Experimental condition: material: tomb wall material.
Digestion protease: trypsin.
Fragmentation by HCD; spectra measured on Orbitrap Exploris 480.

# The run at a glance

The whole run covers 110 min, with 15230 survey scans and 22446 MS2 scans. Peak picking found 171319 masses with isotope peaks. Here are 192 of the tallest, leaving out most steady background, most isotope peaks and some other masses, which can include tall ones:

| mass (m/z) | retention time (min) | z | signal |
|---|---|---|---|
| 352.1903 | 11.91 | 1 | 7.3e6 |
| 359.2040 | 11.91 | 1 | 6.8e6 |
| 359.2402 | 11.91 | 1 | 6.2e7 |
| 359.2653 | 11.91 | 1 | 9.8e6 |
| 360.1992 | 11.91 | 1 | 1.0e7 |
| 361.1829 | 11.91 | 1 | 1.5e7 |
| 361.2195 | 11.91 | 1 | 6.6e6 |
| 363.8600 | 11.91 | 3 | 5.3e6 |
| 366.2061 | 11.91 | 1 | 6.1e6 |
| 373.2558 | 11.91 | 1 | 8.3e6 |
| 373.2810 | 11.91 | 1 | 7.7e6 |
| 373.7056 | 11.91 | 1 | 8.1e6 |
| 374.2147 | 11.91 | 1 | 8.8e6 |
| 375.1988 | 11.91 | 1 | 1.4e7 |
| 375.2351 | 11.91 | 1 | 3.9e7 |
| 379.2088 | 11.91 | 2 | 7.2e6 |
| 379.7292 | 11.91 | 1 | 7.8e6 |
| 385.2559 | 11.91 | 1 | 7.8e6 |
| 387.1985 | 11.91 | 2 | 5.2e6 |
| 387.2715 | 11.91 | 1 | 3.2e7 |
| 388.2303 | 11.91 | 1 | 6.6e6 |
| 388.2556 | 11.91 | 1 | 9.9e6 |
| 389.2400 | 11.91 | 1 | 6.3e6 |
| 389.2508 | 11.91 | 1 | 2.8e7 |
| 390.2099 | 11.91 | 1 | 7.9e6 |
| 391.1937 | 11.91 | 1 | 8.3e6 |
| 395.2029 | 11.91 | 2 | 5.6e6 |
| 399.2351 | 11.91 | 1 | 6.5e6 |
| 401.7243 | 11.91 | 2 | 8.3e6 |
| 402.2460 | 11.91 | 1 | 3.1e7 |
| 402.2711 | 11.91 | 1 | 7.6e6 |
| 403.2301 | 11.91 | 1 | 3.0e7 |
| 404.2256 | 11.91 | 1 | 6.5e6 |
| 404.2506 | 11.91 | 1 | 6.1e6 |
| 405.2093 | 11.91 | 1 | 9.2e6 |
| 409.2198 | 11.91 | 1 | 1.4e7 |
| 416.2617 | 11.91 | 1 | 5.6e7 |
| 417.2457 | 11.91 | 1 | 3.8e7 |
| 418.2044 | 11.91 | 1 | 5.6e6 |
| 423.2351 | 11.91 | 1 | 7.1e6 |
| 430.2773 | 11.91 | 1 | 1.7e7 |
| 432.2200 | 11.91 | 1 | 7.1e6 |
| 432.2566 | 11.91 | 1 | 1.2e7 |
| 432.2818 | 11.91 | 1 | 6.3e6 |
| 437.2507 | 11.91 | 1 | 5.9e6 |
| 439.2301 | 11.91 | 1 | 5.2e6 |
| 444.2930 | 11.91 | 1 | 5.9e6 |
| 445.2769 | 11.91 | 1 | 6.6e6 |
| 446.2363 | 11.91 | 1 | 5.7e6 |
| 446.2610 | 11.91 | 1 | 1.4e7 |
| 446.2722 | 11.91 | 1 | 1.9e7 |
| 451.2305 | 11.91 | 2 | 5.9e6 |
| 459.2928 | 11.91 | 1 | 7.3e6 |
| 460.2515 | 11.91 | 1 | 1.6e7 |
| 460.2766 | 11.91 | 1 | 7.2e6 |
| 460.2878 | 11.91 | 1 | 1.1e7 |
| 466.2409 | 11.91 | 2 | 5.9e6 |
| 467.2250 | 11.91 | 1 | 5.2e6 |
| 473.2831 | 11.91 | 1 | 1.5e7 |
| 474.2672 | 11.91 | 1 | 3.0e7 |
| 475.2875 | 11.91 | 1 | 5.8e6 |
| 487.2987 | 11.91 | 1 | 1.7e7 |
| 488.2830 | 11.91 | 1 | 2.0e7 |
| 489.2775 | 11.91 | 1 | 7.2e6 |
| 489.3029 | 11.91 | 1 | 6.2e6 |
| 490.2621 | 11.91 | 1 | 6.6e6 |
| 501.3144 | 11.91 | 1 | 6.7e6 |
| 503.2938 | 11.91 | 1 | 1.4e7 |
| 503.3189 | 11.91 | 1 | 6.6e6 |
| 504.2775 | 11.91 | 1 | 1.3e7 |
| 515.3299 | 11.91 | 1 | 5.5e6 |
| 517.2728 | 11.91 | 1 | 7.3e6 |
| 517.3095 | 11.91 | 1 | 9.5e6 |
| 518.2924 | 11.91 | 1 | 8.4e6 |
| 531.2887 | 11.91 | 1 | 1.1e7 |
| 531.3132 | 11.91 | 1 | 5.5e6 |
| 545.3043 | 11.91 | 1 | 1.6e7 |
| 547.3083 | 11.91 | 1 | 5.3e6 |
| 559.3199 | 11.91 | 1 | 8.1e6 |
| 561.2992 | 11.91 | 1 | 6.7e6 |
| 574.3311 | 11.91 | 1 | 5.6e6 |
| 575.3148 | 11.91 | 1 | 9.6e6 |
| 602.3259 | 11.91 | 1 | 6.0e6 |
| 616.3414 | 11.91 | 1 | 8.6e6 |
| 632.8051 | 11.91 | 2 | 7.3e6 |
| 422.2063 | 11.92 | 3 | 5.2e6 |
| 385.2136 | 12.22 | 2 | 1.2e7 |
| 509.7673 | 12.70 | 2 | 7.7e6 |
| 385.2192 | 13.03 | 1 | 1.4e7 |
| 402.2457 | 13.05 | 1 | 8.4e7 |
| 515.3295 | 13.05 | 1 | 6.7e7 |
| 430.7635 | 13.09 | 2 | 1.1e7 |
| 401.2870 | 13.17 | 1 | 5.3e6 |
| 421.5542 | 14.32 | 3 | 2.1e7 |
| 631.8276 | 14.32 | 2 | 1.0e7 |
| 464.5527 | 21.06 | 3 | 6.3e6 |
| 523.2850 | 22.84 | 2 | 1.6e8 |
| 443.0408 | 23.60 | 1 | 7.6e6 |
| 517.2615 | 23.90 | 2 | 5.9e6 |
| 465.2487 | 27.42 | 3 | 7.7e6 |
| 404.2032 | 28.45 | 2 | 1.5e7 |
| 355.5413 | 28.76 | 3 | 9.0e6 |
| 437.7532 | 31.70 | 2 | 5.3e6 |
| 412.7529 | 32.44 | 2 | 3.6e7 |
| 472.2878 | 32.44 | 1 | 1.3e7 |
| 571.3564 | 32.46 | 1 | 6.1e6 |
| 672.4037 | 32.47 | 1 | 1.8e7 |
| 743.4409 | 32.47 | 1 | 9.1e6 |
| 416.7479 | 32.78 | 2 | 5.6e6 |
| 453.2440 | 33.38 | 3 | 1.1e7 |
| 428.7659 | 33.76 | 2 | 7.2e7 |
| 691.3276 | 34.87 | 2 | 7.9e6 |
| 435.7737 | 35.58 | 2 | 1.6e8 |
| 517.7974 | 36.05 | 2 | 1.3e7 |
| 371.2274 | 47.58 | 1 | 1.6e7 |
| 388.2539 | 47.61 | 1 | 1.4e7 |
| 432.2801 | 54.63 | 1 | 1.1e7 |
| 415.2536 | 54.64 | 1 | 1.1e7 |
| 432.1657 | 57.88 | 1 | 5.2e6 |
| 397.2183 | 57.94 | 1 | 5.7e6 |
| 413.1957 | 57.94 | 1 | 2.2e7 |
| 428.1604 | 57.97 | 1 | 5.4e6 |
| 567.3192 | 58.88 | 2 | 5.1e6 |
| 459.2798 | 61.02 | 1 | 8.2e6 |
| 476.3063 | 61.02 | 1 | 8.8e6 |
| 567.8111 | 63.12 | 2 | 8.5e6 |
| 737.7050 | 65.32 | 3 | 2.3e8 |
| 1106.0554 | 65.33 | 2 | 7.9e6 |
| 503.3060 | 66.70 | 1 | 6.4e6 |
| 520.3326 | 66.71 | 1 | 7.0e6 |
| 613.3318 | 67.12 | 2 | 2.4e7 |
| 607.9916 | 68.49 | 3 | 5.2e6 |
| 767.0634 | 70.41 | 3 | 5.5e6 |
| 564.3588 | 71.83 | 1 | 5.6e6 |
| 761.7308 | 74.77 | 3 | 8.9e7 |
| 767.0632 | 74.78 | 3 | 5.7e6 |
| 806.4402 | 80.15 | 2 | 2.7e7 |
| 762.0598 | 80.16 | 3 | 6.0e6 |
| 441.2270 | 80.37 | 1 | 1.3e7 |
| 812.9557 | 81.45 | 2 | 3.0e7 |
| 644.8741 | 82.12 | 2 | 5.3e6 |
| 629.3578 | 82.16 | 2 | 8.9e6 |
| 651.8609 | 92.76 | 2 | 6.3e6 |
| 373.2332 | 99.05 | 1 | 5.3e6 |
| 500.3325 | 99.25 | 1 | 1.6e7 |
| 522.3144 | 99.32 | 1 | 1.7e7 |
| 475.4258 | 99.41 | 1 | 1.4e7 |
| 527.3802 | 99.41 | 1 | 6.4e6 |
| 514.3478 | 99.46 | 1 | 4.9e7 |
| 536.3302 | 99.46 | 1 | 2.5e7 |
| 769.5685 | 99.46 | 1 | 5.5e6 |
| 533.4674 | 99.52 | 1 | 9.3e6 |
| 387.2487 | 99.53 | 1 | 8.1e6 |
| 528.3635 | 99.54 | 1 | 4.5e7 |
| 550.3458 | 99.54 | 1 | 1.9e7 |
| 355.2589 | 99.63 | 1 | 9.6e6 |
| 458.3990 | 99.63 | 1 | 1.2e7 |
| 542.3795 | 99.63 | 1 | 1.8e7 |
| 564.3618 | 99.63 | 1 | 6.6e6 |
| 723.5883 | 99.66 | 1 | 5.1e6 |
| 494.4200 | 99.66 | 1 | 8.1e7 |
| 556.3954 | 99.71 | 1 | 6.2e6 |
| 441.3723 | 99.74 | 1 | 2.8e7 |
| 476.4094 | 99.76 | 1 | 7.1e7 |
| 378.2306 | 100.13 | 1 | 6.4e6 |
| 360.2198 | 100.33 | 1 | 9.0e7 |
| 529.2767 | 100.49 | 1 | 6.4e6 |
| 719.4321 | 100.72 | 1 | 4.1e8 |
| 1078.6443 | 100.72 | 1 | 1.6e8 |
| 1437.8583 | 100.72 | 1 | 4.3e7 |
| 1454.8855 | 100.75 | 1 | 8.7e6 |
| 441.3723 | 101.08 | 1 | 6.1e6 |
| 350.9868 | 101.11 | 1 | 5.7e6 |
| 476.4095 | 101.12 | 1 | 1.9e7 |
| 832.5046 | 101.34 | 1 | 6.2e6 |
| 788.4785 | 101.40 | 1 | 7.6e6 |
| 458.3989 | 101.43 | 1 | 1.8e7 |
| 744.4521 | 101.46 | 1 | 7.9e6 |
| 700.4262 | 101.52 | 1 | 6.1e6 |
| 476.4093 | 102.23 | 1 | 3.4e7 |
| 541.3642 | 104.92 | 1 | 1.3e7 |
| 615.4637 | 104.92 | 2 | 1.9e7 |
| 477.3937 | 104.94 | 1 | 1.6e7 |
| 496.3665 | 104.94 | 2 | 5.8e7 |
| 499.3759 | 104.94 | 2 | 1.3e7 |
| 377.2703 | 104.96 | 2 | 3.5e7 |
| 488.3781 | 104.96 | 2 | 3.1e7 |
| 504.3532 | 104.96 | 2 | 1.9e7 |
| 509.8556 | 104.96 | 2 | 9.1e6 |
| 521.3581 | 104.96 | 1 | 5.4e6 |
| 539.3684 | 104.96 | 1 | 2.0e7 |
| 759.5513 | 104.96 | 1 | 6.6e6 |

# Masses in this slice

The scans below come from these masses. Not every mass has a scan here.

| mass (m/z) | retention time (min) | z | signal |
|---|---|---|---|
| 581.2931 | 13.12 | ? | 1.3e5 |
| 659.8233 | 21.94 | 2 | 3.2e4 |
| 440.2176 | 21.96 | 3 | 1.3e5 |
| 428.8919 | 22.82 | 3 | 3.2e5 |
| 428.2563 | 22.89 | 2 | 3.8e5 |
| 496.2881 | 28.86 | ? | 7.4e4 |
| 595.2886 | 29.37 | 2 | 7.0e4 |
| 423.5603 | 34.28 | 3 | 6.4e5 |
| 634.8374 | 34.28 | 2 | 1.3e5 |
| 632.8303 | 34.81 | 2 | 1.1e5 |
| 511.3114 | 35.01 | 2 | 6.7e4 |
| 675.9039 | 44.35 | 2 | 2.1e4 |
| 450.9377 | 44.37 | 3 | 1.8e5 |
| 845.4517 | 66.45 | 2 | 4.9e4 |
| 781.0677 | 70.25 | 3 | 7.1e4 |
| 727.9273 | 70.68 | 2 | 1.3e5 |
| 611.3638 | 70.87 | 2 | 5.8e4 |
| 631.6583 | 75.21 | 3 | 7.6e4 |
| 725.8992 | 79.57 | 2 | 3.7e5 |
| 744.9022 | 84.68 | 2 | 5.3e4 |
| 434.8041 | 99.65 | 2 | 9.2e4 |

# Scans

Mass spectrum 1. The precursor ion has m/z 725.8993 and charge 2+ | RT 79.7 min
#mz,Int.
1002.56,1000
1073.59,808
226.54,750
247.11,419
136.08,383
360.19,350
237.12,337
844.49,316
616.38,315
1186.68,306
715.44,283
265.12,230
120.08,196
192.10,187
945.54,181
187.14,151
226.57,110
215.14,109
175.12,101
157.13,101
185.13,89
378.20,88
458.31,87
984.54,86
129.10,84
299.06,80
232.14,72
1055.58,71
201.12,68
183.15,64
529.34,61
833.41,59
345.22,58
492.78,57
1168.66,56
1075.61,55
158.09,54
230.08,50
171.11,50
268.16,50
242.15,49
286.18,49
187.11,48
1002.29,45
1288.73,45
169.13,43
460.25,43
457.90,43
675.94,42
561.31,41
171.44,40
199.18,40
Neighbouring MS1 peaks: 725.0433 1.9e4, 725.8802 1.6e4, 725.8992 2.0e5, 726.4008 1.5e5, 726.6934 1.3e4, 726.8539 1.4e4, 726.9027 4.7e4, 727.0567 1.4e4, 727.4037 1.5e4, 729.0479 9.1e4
Candidate sequences: unknown

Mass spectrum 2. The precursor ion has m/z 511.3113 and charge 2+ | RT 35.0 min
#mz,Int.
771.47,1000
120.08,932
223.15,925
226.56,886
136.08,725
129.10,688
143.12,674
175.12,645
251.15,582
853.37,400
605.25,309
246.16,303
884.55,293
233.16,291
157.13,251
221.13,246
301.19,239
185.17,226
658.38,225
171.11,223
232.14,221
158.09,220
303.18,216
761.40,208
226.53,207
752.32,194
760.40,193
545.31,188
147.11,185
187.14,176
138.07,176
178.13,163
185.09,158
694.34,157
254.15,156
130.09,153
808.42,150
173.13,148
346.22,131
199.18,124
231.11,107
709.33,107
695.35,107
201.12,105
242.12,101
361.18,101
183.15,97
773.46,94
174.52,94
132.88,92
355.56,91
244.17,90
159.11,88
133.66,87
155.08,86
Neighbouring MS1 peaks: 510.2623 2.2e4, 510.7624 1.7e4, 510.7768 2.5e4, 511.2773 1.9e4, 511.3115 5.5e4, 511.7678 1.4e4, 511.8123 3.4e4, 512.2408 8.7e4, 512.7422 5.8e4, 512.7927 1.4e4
Candidate sequences: no peptide assigned

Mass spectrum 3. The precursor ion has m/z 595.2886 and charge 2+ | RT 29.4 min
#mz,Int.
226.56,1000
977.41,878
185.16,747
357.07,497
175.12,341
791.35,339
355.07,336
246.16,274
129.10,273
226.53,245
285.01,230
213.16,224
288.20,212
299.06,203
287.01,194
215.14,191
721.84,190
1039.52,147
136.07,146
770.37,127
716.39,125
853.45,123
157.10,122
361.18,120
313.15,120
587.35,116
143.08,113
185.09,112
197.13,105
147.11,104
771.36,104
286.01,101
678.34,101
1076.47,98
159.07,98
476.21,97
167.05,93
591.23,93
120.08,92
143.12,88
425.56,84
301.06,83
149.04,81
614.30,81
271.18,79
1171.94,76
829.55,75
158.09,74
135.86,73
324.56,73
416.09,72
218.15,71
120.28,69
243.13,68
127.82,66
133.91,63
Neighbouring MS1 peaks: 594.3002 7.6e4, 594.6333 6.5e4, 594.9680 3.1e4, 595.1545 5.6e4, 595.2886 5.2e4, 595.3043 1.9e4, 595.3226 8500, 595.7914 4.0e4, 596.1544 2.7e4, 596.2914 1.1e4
Candidate sequences:
#1 IVGESLDDDAR, 99%
Ions assigned: 977.41 y9, 185.16 a2, 175.12 y1, 791.35 y7, 246.16 y2, 213.16 b2, 361.18 y3, 1076.47 y10, 476.21 y4, 591.23 y5, 158.09 y1-NH3
Likely interfering peptide: AAVPSGASTGEHEAVELR (3+, m/z 594.30): 143.08 b2, 288.20 y2, 587.35 y5, 716.39 y6, 853.45 y7, 1039.52 y9

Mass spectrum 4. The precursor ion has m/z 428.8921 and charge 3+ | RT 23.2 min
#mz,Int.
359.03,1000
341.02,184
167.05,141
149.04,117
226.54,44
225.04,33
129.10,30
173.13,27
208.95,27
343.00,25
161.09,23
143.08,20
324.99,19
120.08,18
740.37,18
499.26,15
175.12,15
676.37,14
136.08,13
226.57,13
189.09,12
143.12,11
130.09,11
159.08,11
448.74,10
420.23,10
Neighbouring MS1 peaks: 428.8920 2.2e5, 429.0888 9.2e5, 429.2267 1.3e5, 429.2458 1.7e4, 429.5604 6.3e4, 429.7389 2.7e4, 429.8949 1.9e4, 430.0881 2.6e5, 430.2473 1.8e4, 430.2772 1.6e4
Candidate sequences:
#1 STVTGVE[Methyl]M[Oxidation]FRK, 25%
#2 STVTGVEM[Oxidation]FR[Methyl]K, 15%
Ions assigned, taking the likeliest candidate: 129.10 y1-H2O, 161.09 a2, 120.08 imm F, 740.37 y5, 499.26 y8^2+, 676.37 y5-CH4SO, 189.09 b2, 130.09 y1-NH3, 448.74 y7^2+, 420.23 y6^2+

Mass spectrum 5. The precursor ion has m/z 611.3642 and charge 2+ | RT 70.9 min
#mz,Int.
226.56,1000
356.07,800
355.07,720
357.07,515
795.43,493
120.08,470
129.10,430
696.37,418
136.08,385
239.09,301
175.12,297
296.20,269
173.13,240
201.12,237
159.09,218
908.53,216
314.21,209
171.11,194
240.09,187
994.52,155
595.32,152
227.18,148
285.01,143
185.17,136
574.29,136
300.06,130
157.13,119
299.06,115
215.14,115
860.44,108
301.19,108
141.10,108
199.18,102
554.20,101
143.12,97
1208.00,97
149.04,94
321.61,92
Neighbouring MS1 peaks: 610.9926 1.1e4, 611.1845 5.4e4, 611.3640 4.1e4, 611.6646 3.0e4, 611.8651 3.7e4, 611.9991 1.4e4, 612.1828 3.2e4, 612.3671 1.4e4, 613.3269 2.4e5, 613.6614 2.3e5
Candidate sequences:
#1 LSLLVTGVTYR, 99%
Ions assigned: 795.43 y7, 696.37 y6, 136.08 imm Y, 175.12 y1, 296.20 b3-H2O, 173.13 a2, 201.12 b2, 908.53 y8, 314.21 b3, 595.32 y5

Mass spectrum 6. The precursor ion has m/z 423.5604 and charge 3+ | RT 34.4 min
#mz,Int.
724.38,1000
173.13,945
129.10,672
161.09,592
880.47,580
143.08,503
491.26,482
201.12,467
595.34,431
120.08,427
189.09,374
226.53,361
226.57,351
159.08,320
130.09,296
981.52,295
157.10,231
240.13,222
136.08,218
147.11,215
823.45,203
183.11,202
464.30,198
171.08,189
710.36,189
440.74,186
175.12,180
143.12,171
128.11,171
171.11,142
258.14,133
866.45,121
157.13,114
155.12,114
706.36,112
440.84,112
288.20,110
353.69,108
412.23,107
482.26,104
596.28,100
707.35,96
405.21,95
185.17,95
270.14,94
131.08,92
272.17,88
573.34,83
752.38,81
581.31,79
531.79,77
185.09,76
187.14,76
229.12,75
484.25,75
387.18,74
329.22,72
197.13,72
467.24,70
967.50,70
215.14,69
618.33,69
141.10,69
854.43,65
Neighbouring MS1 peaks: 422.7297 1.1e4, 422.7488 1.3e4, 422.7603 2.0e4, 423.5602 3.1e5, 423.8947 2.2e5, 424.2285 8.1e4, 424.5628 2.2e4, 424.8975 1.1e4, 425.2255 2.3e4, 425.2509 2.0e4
Candidate sequences:
#1 STVTGVEMFR[Methyl]K, 85%
Ions assigned: 724.38 y5, 173.13 TV-CO internal, 129.10 y1-H2O, 161.09 a2, 880.47 y7, 491.26 y8^2+, 201.12 TV internal, 595.34 y4, 120.08 imm F, 189.09 b2, 159.08 TG internal, 130.09 y1-NH3, 981.52 y8, 157.10 GV internal, 240.13 VTG-H2O internal, 147.11 y1, 823.45 y6, 183.11 TV-H2O internal, 464.30 y3, 171.08 b2-H2O, 440.74 y7^2+, 258.14 VTG internal, 706.36 y5-H2O, 353.69 y5-H2O^2+, 412.23 y6^2+, 482.26 y8-H2O^2+, 707.35 y5-NH3, 270.14 b3-H2O, 131.08 TG-CO internal, 531.79 y9-H2O^2+, 229.12 VE internal, 387.18 TGVE internal

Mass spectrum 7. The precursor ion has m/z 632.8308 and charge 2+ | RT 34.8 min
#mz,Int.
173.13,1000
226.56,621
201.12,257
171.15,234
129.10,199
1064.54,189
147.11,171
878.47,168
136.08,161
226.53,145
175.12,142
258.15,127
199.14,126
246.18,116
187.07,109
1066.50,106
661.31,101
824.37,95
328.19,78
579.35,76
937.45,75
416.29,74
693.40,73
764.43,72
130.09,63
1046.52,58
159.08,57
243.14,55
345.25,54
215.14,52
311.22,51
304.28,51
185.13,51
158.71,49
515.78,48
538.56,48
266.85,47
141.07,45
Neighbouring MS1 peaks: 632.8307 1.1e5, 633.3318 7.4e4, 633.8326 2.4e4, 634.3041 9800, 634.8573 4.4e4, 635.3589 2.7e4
Candidate sequences:
#1 SLGENANYAVVK, 99%
Ions assigned: 173.13 a2, 201.12 b2, 171.15 VV-CO internal, 129.10 y1-H2O, 1064.54 y10, 147.11 y1, 878.47 y8, 136.08 imm Y, 258.15 b3, 199.14 VV internal, 246.18 y2, 187.07 GE internal, 579.35 y5, 416.29 y4, 693.40 y6, 764.43 y7, 130.09 y1-NH3, 1046.52 y10-H2O, 159.08 GE-CO internal, 345.25 y3

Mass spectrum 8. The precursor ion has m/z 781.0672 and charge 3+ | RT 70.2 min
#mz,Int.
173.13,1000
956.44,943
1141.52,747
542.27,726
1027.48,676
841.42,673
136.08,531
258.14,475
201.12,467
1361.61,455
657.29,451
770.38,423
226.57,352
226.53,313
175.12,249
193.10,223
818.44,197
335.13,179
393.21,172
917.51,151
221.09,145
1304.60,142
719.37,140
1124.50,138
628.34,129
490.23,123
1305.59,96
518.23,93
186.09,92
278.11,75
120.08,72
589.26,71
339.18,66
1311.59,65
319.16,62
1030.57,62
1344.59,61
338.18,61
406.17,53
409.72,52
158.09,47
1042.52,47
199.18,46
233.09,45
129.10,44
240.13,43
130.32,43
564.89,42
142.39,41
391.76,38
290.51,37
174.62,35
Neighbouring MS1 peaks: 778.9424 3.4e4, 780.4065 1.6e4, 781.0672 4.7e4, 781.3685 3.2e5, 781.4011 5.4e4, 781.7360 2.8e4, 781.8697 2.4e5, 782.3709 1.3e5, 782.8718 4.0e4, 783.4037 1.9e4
Candidate sequences: no reliable match

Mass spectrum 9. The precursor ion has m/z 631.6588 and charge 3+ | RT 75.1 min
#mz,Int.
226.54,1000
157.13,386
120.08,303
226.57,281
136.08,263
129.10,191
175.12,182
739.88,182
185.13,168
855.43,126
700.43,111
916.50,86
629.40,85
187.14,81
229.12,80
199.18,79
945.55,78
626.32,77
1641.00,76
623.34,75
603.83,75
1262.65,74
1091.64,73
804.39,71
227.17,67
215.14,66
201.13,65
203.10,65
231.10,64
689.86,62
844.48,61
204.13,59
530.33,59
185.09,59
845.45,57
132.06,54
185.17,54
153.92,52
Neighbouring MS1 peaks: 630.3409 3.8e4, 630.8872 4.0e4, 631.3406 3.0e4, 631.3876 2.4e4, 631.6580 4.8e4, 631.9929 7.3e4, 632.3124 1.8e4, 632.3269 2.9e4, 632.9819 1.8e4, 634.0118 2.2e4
Candidate sequences:
#1 ALTETDGDFDKAVELLR, 99%
Ions assigned: 157.13 a2, 120.08 imm F, 175.12 y1, 739.88 y13^2+, 185.13 b2, 700.43 y6, 629.40 y5, 1262.65 y11, 804.39 y14^2+, 530.33 y4

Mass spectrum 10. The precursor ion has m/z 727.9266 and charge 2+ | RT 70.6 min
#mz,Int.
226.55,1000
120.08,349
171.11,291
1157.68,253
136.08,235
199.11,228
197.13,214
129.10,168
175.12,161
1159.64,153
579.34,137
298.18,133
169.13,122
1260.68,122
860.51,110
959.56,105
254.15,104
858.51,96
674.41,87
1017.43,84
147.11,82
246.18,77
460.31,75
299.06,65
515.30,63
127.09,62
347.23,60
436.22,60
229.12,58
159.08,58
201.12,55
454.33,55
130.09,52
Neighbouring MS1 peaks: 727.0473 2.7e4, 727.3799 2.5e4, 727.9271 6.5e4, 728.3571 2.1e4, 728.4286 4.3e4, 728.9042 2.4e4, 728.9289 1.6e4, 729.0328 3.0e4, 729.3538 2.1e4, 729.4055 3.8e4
Candidate sequences:
#1 VPTPTVSVVDLTVK, 99%
Ions assigned: 1157.68 y11, 197.13 b2, 129.10 y1-H2O, 579.34 y11^2+, 298.18 b3, 169.13 a2, 860.51 y8, 959.56 y9, 674.41 y6, 147.11 y1, 246.18 y2, 460.31 y4, 347.23 y3, 130.09 y1-NH3

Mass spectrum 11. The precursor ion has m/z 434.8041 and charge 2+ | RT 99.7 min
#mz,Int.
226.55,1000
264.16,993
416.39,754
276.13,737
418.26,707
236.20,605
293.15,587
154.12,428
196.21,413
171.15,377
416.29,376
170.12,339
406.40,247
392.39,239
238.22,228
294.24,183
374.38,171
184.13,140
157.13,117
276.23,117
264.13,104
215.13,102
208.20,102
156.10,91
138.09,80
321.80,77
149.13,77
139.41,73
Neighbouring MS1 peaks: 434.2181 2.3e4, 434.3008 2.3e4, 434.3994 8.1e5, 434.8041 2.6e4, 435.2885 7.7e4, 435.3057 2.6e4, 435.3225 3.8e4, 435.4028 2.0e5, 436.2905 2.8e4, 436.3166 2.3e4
Candidate sequences:
#1 [Acetyl]-ILAIIKR, 10%
#2 [Acetyl]-LIALIKR, 10%
#3 [Acetyl]-LLALLKR, 10%
#4 [Acetyl]-LIALLKR, 10%
Ions assigned, taking the likeliest candidate: 416.29 y3, 156.10 b1

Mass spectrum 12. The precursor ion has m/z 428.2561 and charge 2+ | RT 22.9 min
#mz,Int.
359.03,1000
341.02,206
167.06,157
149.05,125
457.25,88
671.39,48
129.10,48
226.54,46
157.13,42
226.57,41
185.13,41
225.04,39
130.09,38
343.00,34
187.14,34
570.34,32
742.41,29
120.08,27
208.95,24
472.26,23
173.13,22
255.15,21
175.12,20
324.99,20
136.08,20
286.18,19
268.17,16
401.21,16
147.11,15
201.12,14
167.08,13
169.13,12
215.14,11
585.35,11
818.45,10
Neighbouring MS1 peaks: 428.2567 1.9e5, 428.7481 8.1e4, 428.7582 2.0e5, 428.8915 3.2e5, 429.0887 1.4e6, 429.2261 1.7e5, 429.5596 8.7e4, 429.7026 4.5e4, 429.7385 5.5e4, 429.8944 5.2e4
Candidate sequences:
#1 IATLGGAPR, 99%
Ions assigned: 457.25 y5, 671.39 y7, 157.13 a2, 185.13 b2, 570.34 y6, 742.41 y8, 255.15 y2-NH3, 175.12 y1, 286.18 b3, 268.17 b3-H2O

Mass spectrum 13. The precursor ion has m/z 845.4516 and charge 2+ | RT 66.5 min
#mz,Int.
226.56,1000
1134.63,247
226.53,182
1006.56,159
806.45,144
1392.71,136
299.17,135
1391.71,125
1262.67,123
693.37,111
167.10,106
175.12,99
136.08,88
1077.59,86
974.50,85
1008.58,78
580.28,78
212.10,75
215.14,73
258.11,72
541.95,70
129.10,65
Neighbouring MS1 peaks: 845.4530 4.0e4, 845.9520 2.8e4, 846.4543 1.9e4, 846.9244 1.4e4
Candidate sequences:
#1 VAQEQGATVLISNFGR, 99%
Ions assigned: 1134.63 y11, 1006.56 y9, 806.45 y7, 1392.71 y13 M+1, 299.17 b3, 1391.71 y13, 1262.67 y12, 693.37 y6, 175.12 y1, 1077.59 y10, 580.28 y5

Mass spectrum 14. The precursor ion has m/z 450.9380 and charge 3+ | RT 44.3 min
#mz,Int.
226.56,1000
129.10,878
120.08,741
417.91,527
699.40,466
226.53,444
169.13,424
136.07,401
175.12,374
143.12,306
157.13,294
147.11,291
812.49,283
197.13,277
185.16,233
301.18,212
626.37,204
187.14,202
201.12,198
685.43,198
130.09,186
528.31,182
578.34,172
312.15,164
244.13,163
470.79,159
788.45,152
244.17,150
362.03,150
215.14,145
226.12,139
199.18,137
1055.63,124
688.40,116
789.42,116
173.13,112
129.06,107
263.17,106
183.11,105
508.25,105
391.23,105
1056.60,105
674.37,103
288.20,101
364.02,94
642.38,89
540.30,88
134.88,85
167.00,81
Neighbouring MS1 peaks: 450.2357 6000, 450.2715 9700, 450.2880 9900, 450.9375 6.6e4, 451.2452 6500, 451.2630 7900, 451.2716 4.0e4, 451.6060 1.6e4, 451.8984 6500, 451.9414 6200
Candidate sequences:
#1 VPVDKIGEVIGPK, 99%
Ions assigned: 129.10 y1-H2O, 417.91 y12^3+, 699.40 y7, 169.13 a2, 147.11 y1, 812.49 y8, 197.13 b2, 301.18 y3, 626.37 y12^2+, 130.09 y1-NH3, 528.31 y10^2+, 312.15 PVD internal, 470.79 y9^2+, 244.17 y2, 1055.63 y10, 642.38 y6

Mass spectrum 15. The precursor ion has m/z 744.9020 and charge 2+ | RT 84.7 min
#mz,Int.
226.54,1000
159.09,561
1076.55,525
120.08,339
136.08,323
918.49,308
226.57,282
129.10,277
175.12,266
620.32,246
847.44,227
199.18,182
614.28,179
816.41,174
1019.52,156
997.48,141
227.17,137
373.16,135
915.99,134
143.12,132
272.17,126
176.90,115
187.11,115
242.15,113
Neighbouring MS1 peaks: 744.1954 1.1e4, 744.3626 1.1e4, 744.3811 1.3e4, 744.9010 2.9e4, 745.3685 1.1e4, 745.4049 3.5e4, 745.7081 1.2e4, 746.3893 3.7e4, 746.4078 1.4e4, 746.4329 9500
Candidate sequences:
#1 LLWGTANLFSNPR, 99%
Ions assigned: 159.09 imm W, 1076.55 y10, 120.08 imm F, 918.49 y8, 175.12 y1, 620.32 y5, 847.44 y7, 199.18 a2, 227.17 b2, 272.17 y2

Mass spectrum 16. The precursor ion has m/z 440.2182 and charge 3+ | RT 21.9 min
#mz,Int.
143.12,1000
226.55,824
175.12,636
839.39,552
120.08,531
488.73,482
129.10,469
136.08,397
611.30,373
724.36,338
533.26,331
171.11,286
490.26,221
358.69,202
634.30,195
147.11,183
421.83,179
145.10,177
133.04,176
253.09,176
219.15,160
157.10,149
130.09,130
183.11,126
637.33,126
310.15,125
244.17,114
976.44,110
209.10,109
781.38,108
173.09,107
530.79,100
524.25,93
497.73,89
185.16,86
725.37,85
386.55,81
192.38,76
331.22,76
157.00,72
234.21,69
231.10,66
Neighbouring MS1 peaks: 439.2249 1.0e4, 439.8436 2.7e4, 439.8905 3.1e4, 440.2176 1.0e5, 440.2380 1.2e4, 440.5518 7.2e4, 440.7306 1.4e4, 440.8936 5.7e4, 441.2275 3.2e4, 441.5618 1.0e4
Candidate sequences:
#1 AVTAHDSFSVER, 99%
Ions assigned: 143.12 a2, 175.12 y1, 839.39 y7, 120.08 imm F, 488.73 y8^2+, 724.36 y6, 171.11 b2, 490.26 y4, 145.10 TA-CO internal, 253.09 HD internal, 637.33 y5, 244.17 a3, 976.44 y8, 209.10 AH internal, 173.09 TA internal, 524.25 y9^2+

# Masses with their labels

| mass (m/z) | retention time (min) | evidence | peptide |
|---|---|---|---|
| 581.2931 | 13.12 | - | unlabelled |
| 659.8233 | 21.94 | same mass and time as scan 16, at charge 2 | AVTAHDSFSVER |
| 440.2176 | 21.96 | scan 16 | AVTAHDSFSVER |
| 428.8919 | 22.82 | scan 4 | STVTGVE[Methyl]M[Oxidation]FRK (only a guess) |
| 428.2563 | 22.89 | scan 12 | IATLGGAPR |
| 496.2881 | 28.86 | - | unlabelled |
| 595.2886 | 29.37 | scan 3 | IVGESLDDDAR |
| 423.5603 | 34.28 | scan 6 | STVTGVEMFR[Methyl]K |
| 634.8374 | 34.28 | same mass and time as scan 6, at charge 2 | STVTGVEMFR[Methyl]K |
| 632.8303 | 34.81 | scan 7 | SLGENANYAVVK |
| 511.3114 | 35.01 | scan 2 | unlabelled |
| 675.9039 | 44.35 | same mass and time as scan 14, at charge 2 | VPVDKIGEVIGPK |
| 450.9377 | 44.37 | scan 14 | VPVDKIGEVIGPK |
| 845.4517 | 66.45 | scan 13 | VAQEQGATVLISNFGR |
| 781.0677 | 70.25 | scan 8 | unlabelled |
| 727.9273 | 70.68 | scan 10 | VPTPTVSVVDLTVK |
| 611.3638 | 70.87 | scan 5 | LSLLVTGVTYR |
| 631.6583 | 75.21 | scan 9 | ALTETDGDFDKAVELLR |
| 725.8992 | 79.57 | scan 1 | unlabelled |
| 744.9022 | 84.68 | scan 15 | LLWGTANLFSNPR |
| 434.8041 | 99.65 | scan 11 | [Acetyl]-ILAIIKR (only a guess) |